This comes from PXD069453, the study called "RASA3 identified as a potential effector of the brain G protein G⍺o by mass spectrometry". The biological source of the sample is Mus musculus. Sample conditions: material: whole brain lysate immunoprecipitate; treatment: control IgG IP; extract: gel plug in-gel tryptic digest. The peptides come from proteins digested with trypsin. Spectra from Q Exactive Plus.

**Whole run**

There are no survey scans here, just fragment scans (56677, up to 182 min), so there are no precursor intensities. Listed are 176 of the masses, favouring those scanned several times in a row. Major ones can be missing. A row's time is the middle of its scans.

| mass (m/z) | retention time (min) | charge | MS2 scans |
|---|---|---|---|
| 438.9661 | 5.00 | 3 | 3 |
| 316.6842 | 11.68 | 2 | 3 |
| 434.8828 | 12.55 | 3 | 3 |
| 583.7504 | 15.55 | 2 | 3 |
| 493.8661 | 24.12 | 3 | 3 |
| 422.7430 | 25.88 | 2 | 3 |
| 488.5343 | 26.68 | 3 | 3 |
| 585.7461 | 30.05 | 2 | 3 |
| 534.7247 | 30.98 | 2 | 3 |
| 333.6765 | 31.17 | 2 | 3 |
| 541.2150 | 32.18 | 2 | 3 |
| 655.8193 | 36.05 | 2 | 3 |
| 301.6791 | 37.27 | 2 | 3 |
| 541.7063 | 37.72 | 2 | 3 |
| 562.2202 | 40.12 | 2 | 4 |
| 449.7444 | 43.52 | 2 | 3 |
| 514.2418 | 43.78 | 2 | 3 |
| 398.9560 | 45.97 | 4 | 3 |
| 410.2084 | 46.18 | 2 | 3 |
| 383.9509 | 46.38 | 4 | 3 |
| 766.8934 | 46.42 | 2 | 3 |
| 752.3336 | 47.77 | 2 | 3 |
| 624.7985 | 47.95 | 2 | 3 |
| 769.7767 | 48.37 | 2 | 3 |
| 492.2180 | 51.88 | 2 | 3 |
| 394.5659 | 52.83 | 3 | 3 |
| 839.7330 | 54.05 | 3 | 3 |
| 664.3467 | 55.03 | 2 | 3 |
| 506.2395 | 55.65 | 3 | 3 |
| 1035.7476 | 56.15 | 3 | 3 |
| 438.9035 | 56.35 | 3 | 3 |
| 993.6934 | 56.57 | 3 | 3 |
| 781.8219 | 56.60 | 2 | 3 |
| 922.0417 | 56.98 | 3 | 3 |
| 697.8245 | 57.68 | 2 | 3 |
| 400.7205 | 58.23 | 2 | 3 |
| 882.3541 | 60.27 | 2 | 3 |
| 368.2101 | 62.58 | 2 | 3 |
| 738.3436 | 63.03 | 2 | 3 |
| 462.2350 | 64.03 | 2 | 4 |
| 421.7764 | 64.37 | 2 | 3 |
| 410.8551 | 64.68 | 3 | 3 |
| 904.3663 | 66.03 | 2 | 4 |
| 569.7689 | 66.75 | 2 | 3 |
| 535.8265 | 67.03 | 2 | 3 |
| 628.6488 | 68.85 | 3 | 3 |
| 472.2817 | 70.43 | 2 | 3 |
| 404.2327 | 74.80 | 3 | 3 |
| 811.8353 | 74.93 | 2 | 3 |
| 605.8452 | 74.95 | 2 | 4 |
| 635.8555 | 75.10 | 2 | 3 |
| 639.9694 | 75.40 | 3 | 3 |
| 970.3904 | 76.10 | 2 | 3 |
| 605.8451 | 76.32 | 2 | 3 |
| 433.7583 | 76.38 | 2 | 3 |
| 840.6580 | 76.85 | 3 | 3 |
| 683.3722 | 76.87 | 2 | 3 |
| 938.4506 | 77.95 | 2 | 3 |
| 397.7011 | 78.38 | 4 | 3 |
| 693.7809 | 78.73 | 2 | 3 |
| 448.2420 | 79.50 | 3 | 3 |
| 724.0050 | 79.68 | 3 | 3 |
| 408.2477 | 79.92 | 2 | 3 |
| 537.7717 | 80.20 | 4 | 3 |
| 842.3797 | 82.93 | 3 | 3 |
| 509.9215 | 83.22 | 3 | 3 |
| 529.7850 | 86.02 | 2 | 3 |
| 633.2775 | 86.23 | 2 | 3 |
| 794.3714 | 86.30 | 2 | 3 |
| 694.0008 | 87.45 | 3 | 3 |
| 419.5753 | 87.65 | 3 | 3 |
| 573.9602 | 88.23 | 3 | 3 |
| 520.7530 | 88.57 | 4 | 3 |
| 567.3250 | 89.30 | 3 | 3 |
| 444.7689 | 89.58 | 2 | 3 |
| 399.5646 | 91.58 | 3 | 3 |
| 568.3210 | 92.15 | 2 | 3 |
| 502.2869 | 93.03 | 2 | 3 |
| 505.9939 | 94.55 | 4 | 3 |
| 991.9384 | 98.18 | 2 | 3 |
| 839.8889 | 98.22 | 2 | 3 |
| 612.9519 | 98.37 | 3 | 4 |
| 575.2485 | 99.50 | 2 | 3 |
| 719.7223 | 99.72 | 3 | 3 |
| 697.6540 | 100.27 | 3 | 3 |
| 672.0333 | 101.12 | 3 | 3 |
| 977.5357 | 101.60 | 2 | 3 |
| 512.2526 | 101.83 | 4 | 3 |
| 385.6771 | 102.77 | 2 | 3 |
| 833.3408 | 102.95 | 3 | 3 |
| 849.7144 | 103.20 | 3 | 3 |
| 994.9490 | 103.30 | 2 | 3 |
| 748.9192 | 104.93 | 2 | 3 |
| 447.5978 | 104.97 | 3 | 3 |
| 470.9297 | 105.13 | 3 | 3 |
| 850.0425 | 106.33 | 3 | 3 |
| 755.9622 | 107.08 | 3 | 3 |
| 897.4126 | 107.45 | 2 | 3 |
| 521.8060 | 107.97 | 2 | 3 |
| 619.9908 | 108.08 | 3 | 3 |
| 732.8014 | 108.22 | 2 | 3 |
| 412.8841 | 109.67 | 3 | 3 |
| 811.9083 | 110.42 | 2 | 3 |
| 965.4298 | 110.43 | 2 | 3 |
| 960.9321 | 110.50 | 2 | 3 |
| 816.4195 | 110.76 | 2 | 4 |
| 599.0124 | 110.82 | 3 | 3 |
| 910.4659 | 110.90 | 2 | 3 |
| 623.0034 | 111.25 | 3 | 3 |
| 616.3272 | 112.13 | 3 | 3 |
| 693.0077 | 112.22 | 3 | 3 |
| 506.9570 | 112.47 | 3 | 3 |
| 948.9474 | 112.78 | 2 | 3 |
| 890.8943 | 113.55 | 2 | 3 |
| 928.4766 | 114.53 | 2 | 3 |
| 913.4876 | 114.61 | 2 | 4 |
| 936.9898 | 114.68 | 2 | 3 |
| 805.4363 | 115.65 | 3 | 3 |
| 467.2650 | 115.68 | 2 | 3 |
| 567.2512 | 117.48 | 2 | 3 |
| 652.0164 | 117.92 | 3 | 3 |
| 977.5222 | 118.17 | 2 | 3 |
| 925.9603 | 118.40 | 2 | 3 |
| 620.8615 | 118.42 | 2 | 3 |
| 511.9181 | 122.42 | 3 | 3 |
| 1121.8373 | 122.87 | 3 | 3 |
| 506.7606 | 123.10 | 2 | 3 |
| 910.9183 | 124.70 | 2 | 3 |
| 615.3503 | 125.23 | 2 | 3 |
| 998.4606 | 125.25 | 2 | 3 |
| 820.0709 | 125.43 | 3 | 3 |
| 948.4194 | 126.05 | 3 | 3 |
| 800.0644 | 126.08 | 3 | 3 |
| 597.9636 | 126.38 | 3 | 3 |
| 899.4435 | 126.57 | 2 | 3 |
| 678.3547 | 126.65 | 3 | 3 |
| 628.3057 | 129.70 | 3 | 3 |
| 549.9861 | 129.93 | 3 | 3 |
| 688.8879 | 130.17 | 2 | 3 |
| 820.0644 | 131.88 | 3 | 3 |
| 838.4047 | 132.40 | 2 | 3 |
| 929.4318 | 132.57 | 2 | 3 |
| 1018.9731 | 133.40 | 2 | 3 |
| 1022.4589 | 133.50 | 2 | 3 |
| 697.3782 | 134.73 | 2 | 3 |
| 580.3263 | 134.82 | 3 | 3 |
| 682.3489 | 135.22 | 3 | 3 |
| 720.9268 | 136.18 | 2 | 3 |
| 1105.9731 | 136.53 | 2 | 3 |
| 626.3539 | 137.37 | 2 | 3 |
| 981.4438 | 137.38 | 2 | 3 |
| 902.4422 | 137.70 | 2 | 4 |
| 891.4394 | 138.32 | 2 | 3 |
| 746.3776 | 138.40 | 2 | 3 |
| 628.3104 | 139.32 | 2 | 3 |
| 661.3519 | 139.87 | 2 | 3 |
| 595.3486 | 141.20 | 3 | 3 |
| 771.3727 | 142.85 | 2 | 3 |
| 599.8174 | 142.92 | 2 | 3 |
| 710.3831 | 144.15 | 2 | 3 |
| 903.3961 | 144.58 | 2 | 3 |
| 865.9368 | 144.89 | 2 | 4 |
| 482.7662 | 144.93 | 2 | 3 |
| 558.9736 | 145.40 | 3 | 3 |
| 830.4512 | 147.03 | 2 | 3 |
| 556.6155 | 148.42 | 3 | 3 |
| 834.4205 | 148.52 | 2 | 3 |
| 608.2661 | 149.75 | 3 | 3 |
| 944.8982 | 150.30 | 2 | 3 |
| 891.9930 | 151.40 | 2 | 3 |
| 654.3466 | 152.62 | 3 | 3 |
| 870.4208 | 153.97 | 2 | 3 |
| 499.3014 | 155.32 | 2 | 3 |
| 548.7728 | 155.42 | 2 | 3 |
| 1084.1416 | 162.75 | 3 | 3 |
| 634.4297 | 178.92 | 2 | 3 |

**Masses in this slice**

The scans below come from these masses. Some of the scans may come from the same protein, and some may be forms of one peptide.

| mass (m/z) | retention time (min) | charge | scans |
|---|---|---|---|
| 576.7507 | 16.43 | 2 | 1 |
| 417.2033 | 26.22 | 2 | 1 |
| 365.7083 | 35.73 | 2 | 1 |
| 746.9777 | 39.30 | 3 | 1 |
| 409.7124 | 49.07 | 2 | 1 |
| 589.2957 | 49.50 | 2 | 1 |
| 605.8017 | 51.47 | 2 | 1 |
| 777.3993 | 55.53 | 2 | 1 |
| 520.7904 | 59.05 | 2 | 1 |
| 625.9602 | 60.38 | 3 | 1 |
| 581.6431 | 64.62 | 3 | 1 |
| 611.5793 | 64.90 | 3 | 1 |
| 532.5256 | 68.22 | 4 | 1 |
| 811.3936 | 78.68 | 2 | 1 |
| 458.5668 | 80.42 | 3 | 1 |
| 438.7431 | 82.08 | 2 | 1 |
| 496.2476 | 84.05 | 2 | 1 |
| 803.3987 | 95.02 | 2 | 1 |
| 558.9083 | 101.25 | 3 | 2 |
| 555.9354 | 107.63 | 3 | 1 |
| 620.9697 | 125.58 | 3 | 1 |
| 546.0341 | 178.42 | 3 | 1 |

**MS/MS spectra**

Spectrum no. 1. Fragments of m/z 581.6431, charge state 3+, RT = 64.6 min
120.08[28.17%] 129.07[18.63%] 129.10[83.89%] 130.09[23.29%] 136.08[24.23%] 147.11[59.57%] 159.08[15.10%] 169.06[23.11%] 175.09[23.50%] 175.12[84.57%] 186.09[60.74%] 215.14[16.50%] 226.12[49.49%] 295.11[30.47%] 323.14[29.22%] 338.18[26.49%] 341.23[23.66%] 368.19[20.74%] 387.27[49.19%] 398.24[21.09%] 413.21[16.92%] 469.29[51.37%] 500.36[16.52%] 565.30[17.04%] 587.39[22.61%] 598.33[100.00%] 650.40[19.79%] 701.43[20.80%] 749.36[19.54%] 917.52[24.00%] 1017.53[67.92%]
Proposed peptide: RLAQEQGGSDNSLLVR (99%)
From: Vacuolar protein sorting-associated protein 51 homolog (Vps51, Q3UVL4)
Fragment annotation:
| m/z | ion |
|---|---|
| 175.12 | y1 |
| 186.09 | internal QG |
| 341.23 | b3 |
| 387.27 | y3 |
| 469.29 | b4 |
| 500.36 | y4 |
| 587.39 | y5 |
| 598.33 | b5 |
| 701.43 | y6 |
| 1017.53 | y10 |

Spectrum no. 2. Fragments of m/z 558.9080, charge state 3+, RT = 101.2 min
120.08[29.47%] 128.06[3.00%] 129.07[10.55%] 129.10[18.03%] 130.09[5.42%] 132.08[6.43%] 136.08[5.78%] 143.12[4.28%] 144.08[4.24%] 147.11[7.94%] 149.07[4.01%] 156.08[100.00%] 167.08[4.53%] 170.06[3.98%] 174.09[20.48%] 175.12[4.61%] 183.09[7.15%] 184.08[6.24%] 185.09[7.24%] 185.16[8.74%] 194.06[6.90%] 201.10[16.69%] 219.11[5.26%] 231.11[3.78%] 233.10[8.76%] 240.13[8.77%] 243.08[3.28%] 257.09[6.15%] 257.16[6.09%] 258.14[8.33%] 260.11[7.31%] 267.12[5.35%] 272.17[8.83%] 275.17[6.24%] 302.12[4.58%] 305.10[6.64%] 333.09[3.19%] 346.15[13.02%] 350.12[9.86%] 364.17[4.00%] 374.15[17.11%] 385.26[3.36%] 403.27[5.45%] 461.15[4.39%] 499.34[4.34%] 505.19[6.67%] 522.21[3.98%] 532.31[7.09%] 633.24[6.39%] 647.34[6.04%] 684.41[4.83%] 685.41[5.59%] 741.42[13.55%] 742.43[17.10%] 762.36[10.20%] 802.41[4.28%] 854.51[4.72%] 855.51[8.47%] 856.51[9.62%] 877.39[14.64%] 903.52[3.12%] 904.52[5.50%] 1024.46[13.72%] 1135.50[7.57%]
Proposed peptide: [+42.0106]-WYMQFDDDEKQK (80%)
From: AP-2 complex subunit sigma (Ap2s1, P62743), if the peptide is right
Fragment annotation:
| m/z | ion |
|---|---|
| 120.08 | imm(F) |
| 129.10 | y1-H2O |
| 130.09 | y1-NH3 |
| 136.08 | imm(Y) |
| 147.11 | y1 |
| 201.10 | a1 |
| 257.16 | y2-H2O |
| 258.14 | y2-NH3 |
| 275.17 | y2 |
| 364.17 | a2 |
| 374.15 | b2-H2O |
| 385.26 | y3-H2O |
| 403.27 | y3 |
| 505.19 | b3-H2O |
| 532.31 | y4 |
| 633.24 | b4-H2O |
| 647.34 | y5 |
| 762.36 | y6 |
| 877.39 | y7 |
| 1024.46 | y8 |
| 1135.50 | y9-NH3 |

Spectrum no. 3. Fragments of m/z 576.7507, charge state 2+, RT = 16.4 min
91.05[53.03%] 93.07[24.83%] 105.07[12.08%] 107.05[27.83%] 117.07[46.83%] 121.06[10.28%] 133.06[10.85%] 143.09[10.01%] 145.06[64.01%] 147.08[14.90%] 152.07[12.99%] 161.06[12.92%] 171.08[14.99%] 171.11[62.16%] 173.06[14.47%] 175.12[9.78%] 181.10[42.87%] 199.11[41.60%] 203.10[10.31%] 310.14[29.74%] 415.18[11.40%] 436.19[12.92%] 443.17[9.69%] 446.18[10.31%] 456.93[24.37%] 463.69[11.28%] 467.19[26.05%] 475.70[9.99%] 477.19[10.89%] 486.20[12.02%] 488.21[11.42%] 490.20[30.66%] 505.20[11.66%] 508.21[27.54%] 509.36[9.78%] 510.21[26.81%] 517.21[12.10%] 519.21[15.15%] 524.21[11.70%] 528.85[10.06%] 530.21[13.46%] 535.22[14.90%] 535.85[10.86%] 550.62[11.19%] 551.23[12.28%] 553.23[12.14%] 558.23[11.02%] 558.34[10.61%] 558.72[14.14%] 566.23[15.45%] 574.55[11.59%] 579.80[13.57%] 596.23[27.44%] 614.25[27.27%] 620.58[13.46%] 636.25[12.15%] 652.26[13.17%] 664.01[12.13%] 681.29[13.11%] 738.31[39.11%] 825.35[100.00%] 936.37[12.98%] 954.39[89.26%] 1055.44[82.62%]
Proposed peptide: PTESGSC[+57.0215]STAR (99%)
From: WD repeat-containing protein 37 (Wdr37, Q8CBE3)
Fragment annotation:
| m/z | ion |
|---|---|
| 171.11 | a2 |
| 175.12 | y1 |
| 181.10 | b2-H2O |
| 199.11 | b2 |
| 310.14 | b3-H2O |
| 415.18 | b4 |
| 519.21 | y10-H2O^2+ |
| 681.29 | y6 |
| 738.31 | y7 |
| 825.35 | y8 |
| 936.37 | y9-H2O |
| 954.39 | y9 |
| 1055.44 | y10 |

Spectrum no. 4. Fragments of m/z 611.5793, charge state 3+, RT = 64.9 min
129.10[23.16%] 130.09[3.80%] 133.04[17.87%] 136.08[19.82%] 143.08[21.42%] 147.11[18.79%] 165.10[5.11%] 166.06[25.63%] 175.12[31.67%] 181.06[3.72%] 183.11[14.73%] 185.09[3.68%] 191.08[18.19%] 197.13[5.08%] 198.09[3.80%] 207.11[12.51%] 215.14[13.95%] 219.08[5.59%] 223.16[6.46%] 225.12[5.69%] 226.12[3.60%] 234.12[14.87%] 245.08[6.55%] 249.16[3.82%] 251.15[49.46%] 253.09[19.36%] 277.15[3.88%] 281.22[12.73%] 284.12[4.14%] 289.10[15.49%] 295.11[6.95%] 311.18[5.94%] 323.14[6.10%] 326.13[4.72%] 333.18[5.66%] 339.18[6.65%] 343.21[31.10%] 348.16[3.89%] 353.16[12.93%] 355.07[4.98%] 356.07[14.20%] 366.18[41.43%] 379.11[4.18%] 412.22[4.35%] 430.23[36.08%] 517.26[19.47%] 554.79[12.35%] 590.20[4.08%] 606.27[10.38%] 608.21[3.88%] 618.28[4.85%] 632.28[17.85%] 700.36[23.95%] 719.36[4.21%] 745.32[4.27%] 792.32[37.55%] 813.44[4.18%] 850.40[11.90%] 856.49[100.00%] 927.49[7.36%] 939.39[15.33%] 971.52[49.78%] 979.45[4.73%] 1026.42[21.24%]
Proposed peptide: SMC[+57.0215]QTAQSFC[+57.0215]DSPGEK (99%)
From: Vacuolar protein sorting-associated protein 51 homolog (Vps51, Q3UVL4)
Fragment annotation:
| m/z | ion |
|---|---|
| 129.10 | y1-H2O |
| 130.09 | y1-NH3 |
| 133.04 | imm(C(cam)) |
| 147.11 | y1 |
| 191.08 | a2 |
| 219.08 | b2 |
| 284.12 | internal PGE |
| 333.18 | y3 |
| 379.11 | b3 |
| 412.22 | y4-H2O |
| 430.23 | y4 |
| 517.26 | y5 |
| 590.20 | b5-H2O |
| 608.21 | b5 |
| 632.28 | y6 |
| 792.32 | y7 |
| 939.39 | y8 |
| 1026.42 | y9 |

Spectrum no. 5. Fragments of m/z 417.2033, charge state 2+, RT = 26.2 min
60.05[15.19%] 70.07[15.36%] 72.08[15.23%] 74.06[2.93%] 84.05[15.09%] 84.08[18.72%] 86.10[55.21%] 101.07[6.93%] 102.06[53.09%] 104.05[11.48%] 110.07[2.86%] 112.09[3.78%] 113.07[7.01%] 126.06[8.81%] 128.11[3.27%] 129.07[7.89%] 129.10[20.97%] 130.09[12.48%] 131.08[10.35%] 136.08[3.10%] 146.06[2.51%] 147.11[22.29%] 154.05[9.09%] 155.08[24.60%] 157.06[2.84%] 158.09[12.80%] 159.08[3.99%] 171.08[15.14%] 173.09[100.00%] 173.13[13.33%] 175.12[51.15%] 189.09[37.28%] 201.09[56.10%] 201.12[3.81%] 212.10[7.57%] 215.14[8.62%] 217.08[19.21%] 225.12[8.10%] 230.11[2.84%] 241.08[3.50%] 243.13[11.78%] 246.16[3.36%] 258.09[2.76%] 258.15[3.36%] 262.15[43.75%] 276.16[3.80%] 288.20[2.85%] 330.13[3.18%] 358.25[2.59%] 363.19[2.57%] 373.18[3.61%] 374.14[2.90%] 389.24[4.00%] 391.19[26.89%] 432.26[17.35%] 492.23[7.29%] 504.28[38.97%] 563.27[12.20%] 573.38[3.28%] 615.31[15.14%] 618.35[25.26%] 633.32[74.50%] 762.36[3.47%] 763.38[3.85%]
Proposed peptide: AEELESR (70%) or AEEIESR (25%)
Leucine and isoleucine cannot be told apart here.
From: Liprin-alpha-3 (Ppfia3, P60469)
Fragment annotation (top candidate):
| m/z | ion |
|---|---|
| 60.05 | imm(S) |
| 84.05 | imm(E-H2O) |
| 86.10 | imm(L/I) |
| 102.06 | imm(E) |
| 112.09 | imm(R-NH3) |
| 158.09 | y1-NH3 |
| 173.09 | a2 |
| 175.12 | y1 |
| 189.09 | internal ES-CO |
| 201.09 | b2 |
| 215.14 | internal EL-CO |
| 217.08 | internal ES |
| 225.12 | internal EL-H2O |
| 243.13 | internal EL |
| 262.15 | y2 |
| 330.13 | b3 |
| 373.18 | y3-H2O |
| 391.19 | y3 |
| 504.28 | y4 |
| 615.31 | y5-H2O |
| 633.32 | y5 |
| 762.36 | y6 |

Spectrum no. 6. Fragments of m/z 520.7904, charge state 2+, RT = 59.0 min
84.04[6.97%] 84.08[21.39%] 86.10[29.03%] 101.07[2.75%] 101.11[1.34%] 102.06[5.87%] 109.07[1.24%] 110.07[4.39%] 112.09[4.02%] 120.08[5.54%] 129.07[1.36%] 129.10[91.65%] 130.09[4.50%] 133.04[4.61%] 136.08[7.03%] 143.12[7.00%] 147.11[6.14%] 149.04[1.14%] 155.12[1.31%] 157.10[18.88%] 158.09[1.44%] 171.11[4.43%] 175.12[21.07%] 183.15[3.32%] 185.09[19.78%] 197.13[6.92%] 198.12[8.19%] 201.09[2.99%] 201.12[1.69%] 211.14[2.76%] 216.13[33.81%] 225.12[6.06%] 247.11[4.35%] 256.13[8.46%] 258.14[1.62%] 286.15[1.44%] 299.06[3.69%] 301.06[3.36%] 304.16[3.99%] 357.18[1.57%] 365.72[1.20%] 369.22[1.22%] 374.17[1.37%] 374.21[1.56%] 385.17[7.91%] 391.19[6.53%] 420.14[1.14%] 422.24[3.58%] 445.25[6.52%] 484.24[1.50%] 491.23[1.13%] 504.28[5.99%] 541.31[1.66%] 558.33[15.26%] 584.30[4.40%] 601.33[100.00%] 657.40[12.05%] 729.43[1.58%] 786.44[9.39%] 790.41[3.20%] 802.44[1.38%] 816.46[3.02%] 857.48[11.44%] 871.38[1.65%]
Proposed peptide: [-17.0265]-QLSKPLSER (99%)
From: Phosphofurin acidic cluster sorting protein 1 (Pacs1, Q8K212)
Fragment annotation:
| m/z | ion |
|---|---|
| 84.04 | a1 |
| 84.08 | imm(K-NH3) |
| 86.10 | imm(L/I) |
| 101.07 | imm(Q) |
| 101.11 | imm(K) |
| 102.06 | imm(E) |
| 112.09 | imm(R-NH3) |
| 158.09 | y1-NH3 |
| 175.12 | y1 |
| 197.13 | a2 |
| 225.12 | b2 |
| 286.15 | y2-H2O |
| 304.16 | y2 |
| 374.17 | y3-NH3 |
| 391.19 | y3 |
| 422.24 | b4-H2O |
| 504.28 | y4 |
| 584.30 | y5-NH3 |
| 601.33 | y5 |
| 729.43 | y6 |
| 816.46 | y7 |

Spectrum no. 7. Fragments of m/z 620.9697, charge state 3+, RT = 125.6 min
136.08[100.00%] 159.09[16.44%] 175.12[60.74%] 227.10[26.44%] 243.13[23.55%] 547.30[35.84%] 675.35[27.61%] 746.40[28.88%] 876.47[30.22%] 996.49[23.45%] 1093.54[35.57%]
Proposed peptide: LEAPEPMPSYAQMLQR (90%)
From: Ceramide synthase 1 (Cers1, P27545)
Fragment annotation:
| m/z | ion |
|---|---|
| 136.08 | imm(Y) |
| 175.12 | y1 |
| 227.10 | internal PE |
| 243.13 | b2 |
| 547.30 | y4 |
| 675.35 | y5 |
| 746.40 | y6 |
| 996.49 | y8 |
| 1093.54 | y9 |

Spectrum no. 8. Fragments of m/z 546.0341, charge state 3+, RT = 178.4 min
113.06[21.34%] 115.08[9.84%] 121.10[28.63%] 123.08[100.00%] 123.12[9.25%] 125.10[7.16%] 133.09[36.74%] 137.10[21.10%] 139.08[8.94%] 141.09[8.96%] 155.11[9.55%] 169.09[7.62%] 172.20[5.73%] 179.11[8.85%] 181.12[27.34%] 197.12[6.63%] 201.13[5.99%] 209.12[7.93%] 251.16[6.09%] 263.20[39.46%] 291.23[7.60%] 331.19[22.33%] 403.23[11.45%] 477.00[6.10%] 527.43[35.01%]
Proposed peptide: no peptide assigned

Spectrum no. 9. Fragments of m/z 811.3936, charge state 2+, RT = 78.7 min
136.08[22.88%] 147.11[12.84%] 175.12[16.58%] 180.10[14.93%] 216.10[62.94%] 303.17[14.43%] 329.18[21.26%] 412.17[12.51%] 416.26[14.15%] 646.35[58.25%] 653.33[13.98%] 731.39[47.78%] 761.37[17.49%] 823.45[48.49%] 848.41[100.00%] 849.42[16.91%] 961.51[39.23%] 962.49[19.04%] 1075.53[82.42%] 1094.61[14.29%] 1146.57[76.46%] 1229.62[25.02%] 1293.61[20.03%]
Proposed peptide: SGAIM[+15.9949]ANLSDTEIQR (99%)
From: Liprin-alpha-3 (Ppfia3, P60469)
Fragment annotation:
| m/z | ion |
|---|---|
| 175.12 | y1 |
| 216.10 | b3 |
| 303.17 | y2 |
| 329.18 | b4 |
| 416.26 | y3 |
| 646.35 | y5 |
| 761.37 | y6 |
| 848.41 | y7 |
| 1075.53 | y9 |
| 1146.57 | y10 |
| 1229.62 | y11-CH4SO |
| 1293.61 | y11 |

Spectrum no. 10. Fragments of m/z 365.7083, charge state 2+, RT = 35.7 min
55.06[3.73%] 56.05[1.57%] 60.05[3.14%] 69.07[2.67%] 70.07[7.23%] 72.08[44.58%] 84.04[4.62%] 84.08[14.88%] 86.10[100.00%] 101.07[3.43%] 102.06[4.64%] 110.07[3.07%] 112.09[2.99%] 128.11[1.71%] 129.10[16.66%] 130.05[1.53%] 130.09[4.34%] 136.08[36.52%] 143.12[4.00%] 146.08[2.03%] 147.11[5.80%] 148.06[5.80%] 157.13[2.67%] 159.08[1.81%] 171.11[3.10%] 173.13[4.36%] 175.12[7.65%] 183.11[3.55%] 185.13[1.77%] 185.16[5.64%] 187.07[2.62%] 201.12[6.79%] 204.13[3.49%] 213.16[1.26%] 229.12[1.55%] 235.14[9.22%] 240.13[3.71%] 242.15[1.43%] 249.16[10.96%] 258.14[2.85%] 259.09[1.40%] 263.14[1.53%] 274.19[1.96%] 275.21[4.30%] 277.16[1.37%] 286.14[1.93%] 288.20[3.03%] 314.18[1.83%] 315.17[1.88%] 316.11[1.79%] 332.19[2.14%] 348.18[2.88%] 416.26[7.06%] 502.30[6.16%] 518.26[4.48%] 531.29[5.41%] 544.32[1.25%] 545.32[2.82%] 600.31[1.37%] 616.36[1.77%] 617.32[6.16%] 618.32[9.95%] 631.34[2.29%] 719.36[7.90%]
Proposed peptide: LDGLQGK (99%)
From: Trafficking protein particle complex subunit 12 (Trappc12, Q8K2L8)
Fragment annotation:
| m/z | ion |
|---|---|
| 84.04 | imm(Q-NH3) |
| 84.08 | imm(K-NH3) |
| 86.10 | imm(L/I) |
| 101.07 | imm(Q) |
| 129.10 | y1-H2O |
| 130.09 | y1-NH3 |
| 147.11 | y1 |
| 201.12 | a2 |
| 204.13 | y2 |
| 229.12 | b2 |
| 258.14 | a3 |
| 286.14 | b3 |
| 314.18 | y3-H2O |
| 315.17 | y3-NH3 |
| 332.19 | y3 |
| 502.30 | y5 |
| 617.32 | y6 |

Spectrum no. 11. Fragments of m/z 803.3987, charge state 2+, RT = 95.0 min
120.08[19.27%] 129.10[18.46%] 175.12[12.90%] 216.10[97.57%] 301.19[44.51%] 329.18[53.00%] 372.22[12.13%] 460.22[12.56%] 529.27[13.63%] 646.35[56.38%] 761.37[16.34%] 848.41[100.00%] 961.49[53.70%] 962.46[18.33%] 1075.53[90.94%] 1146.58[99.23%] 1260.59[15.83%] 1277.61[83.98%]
Against scan 9, this peptide measures about 15.99 Da lighter. Shared peaks include that scan's b3, b4, y1, y5, y6, y7, y9 and y10. Moved by the same mass: scan 9's y11 to 1277.61.
Proposed peptide: SGAIMANLSDTEIQR (99%)
From: Liprin-alpha-3 (Ppfia3, P60469)
Fragment annotation:
| m/z | ion |
|---|---|
| 175.12 | y1 |
| 216.10 | b3 |
| 301.19 | a4 |
| 329.18 | b4 |
| 460.22 | b5 |
| 529.27 | y9-H2O^2+ |
| 646.35 | y5 |
| 761.37 | y6 |
| 848.41 | y7 |
| 961.49 | y8 |
| 1075.53 | y9 |
| 1146.58 | y10 |
| 1260.59 | y11-NH3 |
| 1277.61 | y11 |

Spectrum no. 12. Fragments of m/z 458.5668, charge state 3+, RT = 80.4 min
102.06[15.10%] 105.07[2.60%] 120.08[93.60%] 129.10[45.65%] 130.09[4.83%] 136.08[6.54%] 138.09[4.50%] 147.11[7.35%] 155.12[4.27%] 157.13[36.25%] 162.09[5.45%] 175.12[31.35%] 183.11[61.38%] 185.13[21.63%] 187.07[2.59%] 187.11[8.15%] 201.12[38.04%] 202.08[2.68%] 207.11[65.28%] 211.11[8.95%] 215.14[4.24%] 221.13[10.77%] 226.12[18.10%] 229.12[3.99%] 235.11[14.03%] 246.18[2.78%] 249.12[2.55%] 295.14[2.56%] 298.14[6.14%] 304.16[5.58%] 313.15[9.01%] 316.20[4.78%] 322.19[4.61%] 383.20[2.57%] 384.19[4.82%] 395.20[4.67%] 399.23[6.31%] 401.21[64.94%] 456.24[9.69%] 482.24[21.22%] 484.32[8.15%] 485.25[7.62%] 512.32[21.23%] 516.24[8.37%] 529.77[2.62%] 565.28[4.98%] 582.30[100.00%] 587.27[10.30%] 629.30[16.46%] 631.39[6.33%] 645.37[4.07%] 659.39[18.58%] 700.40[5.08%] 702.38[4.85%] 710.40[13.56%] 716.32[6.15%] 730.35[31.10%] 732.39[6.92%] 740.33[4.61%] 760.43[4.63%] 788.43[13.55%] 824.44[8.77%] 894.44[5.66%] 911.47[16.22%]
Proposed peptide: EVSFSNKPYFR (99%)
From: Vacuolar protein sorting-associated protein 51 homolog (Vps51, Q3UVL4)
Fragment annotation:
| m/z | ion |
|---|---|
| 102.06 | a1 |
| 120.08 | imm(F) |
| 136.08 | imm(Y) |
| 175.12 | y1 |
| 201.12 | a2 |
| 211.11 | b2-H2O |
| 229.12 | b2 |
| 298.14 | b3-H2O |
| 322.19 | y2 |
| 456.24 | y7^2+ |
| 485.25 | y3 |
| 529.77 | y8^2+ |
| 565.28 | y4-NH3 |
| 582.30 | y4 |
| 710.40 | y5 |
| 824.44 | y6 |
| 894.44 | y7-NH3 |
| 911.47 | y7 |

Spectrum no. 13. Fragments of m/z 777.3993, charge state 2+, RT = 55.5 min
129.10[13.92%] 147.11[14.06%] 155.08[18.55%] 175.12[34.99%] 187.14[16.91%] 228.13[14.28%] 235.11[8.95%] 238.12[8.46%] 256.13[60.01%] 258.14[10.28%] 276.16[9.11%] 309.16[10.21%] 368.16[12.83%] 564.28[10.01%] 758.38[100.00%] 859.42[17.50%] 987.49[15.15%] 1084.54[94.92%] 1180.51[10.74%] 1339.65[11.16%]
Proposed peptide: TLPGTPGATPPASGSSR (90%)
From: Dystrophia myotonica WD repeat-containing protein (Dmwd, Q08274)
Fragment annotation:
| m/z | ion |
|---|---|
| 155.08 | internal PG |
| 175.12 | y1 |
| 187.14 | a2 |
| 238.12 | internal PGT-H2O |
| 256.13 | internal PGT |
| 564.28 | y6 |
| 758.38 | y8 |
| 859.42 | y9 |
| 987.49 | y11 |
| 1084.54 | y12 |
| 1339.65 | y15 |

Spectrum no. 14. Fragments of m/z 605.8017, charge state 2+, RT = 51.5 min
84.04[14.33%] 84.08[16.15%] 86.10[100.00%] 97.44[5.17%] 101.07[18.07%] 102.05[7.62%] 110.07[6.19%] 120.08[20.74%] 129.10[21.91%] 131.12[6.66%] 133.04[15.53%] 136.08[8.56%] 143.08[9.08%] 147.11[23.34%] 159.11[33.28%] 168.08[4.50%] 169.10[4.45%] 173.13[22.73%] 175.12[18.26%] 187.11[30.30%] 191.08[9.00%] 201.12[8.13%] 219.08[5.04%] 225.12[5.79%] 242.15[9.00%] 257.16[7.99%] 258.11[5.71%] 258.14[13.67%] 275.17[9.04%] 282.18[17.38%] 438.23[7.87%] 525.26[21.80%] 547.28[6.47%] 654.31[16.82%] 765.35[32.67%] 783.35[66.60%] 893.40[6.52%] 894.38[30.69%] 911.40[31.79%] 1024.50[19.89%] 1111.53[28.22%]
Proposed peptide: VSLQEESYQK (99%)
From: Phosphodiesterase (Pde4b, B1AWC9)
Fragment annotation:
| m/z | ion |
|---|---|
| 84.04 | imm(E-H2O) |
| 84.08 | imm(K-NH3) |
| 86.10 | imm(L/I) |
| 101.07 | imm(Q) |
| 102.05 | imm(E) |
| 129.10 | y1-H2O |
| 136.08 | imm(Y) |
| 147.11 | y1 |
| 159.11 | a2 |
| 169.10 | b2-H2O |
| 173.13 | internal SL-CO |
| 187.11 | b2 |
| 201.12 | internal SL |
| 242.15 | internal LQ |
| 257.16 | y2-H2O |
| 258.11 | internal QE |
| 258.14 | y2-NH3 |
| 275.17 | y2 |
| 282.18 | b3-H2O |
| 438.23 | y3 |
| 525.26 | y4 |
| 654.31 | y5 |
| 765.35 | y6-H2O |
| 783.35 | y6 |
| 893.40 | y7-H2O |
| 894.38 | y7-NH3 |
| 911.40 | y7 |
| 1024.50 | y8 |
| 1111.53 | y9 |

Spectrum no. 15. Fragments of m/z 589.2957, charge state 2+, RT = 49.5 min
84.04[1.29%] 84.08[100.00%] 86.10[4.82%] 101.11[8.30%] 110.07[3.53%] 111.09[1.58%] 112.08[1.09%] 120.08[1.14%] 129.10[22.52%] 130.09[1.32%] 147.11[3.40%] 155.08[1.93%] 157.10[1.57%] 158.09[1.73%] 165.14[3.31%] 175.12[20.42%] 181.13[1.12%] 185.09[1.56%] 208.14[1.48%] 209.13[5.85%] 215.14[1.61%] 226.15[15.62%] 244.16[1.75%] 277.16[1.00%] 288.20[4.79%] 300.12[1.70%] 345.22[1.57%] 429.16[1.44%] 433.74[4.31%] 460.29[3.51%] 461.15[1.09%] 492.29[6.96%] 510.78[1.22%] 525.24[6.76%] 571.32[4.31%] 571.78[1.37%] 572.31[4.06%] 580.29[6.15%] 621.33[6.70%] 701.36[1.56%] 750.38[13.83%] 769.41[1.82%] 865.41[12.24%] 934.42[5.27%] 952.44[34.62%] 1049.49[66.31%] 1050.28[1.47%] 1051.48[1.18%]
Proposed peptide: KPSDEEFAVR (99%)
From: Rho guanine nucleotide exchange factor 7 (Arhgef7, Q9ES28)
Fragment annotation:
| m/z | ion |
|---|---|
| 84.04 | imm(E-H2O) |
| 84.08 | imm(K-NH3) |
| 101.11 | a1 |
| 120.08 | imm(F) |
| 157.10 | internal PS-CO |
| 158.09 | y1-NH3 |
| 175.12 | y1 |
| 185.09 | internal PS |
| 208.14 | b2-H2O |
| 209.13 | b2-NH3 |
| 226.15 | b2 |
| 300.12 | internal PSD |
| 345.22 | y3 |
| 429.16 | internal PSDE |
| 492.29 | y4 |
| 525.24 | y9^2+ |
| 580.29 | parent-H2O^2+ |
| 621.33 | y5 |
| 750.38 | y6 |
| 865.41 | y7 |
| 934.42 | y8-H2O |
| 952.44 | y8 |
| 1049.49 | y9 |

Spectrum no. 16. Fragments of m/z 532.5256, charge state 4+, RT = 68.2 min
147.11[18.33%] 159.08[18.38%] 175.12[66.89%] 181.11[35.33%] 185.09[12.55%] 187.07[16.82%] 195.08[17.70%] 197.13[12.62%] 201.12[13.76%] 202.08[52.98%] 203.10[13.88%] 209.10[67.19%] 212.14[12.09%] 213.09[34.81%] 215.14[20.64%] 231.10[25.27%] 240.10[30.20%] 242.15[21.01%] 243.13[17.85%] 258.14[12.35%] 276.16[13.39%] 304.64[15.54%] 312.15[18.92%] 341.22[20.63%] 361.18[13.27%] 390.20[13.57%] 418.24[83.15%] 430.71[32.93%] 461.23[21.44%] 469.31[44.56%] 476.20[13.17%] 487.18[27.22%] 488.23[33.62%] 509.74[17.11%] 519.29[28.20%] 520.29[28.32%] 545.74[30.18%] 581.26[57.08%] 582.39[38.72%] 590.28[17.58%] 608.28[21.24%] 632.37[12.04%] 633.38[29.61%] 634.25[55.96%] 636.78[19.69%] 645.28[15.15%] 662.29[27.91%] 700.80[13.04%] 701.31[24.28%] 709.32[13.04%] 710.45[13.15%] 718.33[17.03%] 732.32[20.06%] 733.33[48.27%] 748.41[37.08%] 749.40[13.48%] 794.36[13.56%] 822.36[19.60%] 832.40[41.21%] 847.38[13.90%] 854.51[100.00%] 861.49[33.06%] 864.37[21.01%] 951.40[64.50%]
Proposed peptide: KIQVLQQQADDAEERAER (99%)
From: Isoform 2 of Tropomyosin alpha-3 chain (Tpm3, P21107-2) (or a close relative)
Fragment annotation:
| m/z | ion |
|---|---|
| 175.12 | y1 |
| 341.22 | internal IQV |
| 430.71 | y7^2+ |
| 469.31 | b4 |
| 488.23 | y8^2+ |
| 545.74 | y9^2+ |
| 581.26 | y10^2+ |
| 582.39 | b5 |
| 636.78 | y11-NH3^2+ |
| 645.28 | y11^2+ |
| 709.32 | y12^2+ |
| 710.45 | b6 |

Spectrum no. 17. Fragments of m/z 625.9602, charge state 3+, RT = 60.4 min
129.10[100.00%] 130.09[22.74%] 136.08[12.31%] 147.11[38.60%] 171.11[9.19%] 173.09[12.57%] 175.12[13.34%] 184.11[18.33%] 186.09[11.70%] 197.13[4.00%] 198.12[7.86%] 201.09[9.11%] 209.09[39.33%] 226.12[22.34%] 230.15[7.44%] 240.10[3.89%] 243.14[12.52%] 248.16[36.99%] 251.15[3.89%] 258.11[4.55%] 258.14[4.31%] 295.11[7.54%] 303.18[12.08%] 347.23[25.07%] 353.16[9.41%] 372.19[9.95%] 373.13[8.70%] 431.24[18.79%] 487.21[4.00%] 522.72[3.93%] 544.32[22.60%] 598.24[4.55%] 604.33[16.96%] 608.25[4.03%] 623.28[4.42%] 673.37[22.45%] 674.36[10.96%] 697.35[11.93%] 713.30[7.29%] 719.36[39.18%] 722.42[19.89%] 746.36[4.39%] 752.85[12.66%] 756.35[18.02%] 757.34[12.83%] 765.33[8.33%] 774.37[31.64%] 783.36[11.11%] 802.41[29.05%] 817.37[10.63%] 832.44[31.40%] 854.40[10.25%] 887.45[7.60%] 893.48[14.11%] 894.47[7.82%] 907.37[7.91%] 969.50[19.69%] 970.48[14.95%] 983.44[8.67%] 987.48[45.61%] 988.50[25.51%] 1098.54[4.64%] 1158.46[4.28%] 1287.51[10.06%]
Proposed peptide: NKEDQYEHLDAADVTK (99%)
From: Heat shock 70 kDa protein 4 (Hspa4, Q61316)
Fragment annotation:
| m/z | ion |
|---|---|
| 129.10 | y1-H2O |
| 130.09 | y1-NH3 |
| 136.08 | imm(Y) |
| 147.11 | y1 |
| 226.12 | b2-NH3 |
| 230.15 | y2-H2O |
| 243.14 | b2 |
| 248.16 | y2 |
| 258.11 | internal DAA |
| 258.14 | y5-H2O^2+ |
| 347.23 | y3 |
| 372.19 | b3 |
| 373.13 | internal EDQ |
| 487.21 | b4 |
| 522.72 | b8^2+ |
| 598.24 | b5-NH3 |
| 604.33 | y6 |
| 719.36 | y7 |
| 752.85 | y13^2+ |
| 765.33 | b13^2+ |
| 817.37 | y14^2+ |
| 832.44 | y8 |
| 907.37 | b7 |
| 969.50 | y9 |
| 1098.54 | y10 |

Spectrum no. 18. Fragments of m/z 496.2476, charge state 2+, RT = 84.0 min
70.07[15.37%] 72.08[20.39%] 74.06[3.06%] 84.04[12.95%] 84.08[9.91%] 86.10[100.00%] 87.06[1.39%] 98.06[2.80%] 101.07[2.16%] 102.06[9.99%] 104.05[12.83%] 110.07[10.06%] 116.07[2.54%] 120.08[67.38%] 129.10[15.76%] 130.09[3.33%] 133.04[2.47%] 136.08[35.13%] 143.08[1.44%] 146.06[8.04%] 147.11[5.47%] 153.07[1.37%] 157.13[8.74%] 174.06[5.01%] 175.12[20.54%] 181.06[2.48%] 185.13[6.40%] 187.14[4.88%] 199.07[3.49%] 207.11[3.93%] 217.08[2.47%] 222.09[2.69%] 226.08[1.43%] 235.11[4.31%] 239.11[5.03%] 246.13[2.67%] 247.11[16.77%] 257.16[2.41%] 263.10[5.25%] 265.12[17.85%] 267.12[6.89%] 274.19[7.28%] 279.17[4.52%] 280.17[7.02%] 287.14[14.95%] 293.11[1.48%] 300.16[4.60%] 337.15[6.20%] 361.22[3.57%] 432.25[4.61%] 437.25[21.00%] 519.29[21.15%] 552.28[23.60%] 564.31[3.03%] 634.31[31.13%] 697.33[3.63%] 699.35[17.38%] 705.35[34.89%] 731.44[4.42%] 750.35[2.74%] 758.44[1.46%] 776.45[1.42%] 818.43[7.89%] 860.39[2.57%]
Proposed peptide: no peptide assigned

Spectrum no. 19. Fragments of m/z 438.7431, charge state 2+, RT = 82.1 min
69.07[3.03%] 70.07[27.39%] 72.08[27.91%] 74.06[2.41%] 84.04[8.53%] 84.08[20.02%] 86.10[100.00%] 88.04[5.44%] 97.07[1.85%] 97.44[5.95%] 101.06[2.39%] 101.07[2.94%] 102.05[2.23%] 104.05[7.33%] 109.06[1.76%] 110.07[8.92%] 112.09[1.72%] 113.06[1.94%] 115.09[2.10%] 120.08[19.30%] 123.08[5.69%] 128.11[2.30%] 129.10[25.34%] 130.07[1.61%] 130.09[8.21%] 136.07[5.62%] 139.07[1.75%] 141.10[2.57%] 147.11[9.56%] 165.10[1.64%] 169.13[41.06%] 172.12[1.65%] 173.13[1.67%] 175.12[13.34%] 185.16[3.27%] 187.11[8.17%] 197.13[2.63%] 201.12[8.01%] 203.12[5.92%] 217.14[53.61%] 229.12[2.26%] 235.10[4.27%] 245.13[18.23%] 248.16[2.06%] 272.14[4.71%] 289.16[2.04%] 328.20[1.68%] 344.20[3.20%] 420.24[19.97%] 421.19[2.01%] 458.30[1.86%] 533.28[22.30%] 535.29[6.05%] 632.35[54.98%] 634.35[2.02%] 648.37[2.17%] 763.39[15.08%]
Proposed peptide: IMVLMNR (90%)
From: Trafficking protein particle complex subunit 12 (Trappc12, Q8K2L8)
Fragment annotation:
| m/z | ion |
|---|---|
| 72.08 | imm(V) |
| 86.10 | imm(L/I) |
| 104.05 | imm(M) |
| 112.09 | imm(R-NH3) |
| 175.12 | y1 |
| 217.14 | a2 |
| 245.13 | b2 |
| 272.14 | y2-NH3 |
| 289.16 | y2 |
| 344.20 | b3 |
| 533.28 | y4 |
| 632.35 | y5 |
| 763.39 | y6 |

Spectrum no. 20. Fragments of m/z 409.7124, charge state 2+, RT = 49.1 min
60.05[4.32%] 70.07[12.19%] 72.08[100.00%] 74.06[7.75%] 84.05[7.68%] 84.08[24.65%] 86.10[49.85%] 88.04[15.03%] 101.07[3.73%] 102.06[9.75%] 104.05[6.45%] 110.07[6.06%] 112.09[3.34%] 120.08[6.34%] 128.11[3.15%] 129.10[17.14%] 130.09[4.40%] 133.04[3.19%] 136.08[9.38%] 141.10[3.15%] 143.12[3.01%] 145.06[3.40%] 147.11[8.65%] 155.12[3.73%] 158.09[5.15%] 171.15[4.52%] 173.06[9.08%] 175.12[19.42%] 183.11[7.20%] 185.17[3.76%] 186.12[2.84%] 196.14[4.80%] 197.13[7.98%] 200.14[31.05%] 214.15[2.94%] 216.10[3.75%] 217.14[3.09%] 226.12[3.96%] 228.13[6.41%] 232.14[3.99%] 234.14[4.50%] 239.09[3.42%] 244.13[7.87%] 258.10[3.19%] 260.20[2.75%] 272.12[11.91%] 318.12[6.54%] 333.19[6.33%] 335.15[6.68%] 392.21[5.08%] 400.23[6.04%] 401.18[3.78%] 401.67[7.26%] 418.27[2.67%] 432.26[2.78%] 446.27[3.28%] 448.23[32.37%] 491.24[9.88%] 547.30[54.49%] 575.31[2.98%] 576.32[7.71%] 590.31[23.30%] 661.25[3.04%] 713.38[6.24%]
Proposed peptide: DGVVLC[+57.0215]R (98%)
From: Rho guanine nucleotide exchange factor 7 (Arhgef7, Q9ES28)
Fragment annotation:
| m/z | ion |
|---|---|
| 72.08 | imm(V) |
| 86.10 | imm(L/I) |
| 88.04 | a1 |
| 112.09 | imm(R-NH3) |
| 133.04 | imm(C(cam)) |
| 145.06 | a2 |
| 158.09 | y1-NH3 |
| 173.06 | b2 |
| 175.12 | y1 |
| 244.13 | a3 |
| 272.12 | b3 |
| 318.12 | y2-NH3 |
| 335.15 | y2 |
| 448.23 | y3 |
| 547.30 | y4 |

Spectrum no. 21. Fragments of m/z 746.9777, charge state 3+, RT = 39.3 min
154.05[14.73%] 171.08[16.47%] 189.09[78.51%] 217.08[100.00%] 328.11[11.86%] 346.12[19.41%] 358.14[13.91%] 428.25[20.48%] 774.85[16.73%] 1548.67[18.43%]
Proposed peptide: SEESEEPMETDQNAKEEEK (60%)
From: Heat shock 70 kDa protein 4 (Hspa4, Q61316), if the peptide is right
Fragment annotation:
| m/z | ion |
|---|---|
| 189.09 | a2 |
| 217.08 | b2 |
| 328.11 | b3-H2O |
| 346.12 | b3 |
| 358.14 | internal EPM |
| 774.85 | y13^2+ |
| 1548.67 | y13 |

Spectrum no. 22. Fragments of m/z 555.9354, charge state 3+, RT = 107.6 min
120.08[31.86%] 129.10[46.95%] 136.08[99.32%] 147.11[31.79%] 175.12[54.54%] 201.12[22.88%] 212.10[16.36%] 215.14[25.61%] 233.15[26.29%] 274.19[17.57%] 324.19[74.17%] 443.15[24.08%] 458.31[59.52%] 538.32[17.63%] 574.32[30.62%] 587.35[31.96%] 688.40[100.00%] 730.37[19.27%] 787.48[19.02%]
Proposed peptide: no peptide assigned

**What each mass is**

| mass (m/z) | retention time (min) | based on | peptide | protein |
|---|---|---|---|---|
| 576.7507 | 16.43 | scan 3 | PTESGSC[+57.0215]STAR | Wdr37 |
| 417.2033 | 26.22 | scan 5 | AEELESR (I or L uncertain) | Ppfia3 |
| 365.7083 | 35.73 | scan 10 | LDGLQGK | Trappc12 |
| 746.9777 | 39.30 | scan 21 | SEESEEPMETDQNAKEEEK (uncertain) | Hspa4, if the peptide is right |
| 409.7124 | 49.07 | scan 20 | DGVVLC[+57.0215]R | Arhgef7 |
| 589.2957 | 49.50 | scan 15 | KPSDEEFAVR | Arhgef7 |
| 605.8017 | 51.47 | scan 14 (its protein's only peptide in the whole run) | VSLQEESYQK | Pde4b (rests on one peptide) |
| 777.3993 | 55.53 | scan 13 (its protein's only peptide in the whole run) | TLPGTPGATPPASGSSR | Dmwd (rests on one peptide) |
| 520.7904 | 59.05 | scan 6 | [-17.0265]-QLSKPLSER | Pacs1 |
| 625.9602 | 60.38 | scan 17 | NKEDQYEHLDAADVTK | Hspa4 |
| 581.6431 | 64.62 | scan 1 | RLAQEQGGSDNSLLVR | Vps51 |
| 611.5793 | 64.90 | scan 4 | SMC[+57.0215]QTAQSFC[+57.0215]DSPGEK | Vps51 |
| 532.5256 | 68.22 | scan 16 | KIQVLQQQADDAEERAER | Tpm3 (or a close relative) |
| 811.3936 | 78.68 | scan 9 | SGAIM[+15.9949]ANLSDTEIQR | Ppfia3 |
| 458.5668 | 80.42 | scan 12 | EVSFSNKPYFR | Vps51 |
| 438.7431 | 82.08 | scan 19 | IMVLMNR | Trappc12 |
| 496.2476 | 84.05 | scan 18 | unassigned | - |
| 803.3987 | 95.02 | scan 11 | SGAIMANLSDTEIQR | Ppfia3 |
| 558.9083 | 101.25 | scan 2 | [+42.0106]-WYMQFDDDEKQK (uncertain) | Ap2s1, if the peptide is right |
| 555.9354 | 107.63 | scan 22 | unassigned | - |
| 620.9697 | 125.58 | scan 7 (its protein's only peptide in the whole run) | LEAPEPMPSYAQMLQR | Cers1 (rests on one peptide) |
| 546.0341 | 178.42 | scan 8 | unassigned | - |

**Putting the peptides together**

- Scans 1, 4 and 12: 3 peptides of Vacuolar protein sorting-associated protein 51 homolog (Vps51, Q3UVL4). These scans cover residues 355-370, 471-481 and 500-515 of its 782 residues.
- Scans 5, 9 and 11: 2 peptides of Liprin-alpha-3 (Ppfia3, P60469). These scans cover residues 631-637 and 867-881 of its 1194 residues.
- Scans 10 and 19: 2 peptides of Trafficking protein particle complex subunit 12 (Trappc12, Q8K2L8). These scans cover residues 675-688 of its 797 residues.
- Scans 15 and 20: 2 peptides of Rho guanine nucleotide exchange factor 7 (Arhgef7, Q9ES28). These scans cover residues 37-43 and 671-680 of its 862 residues.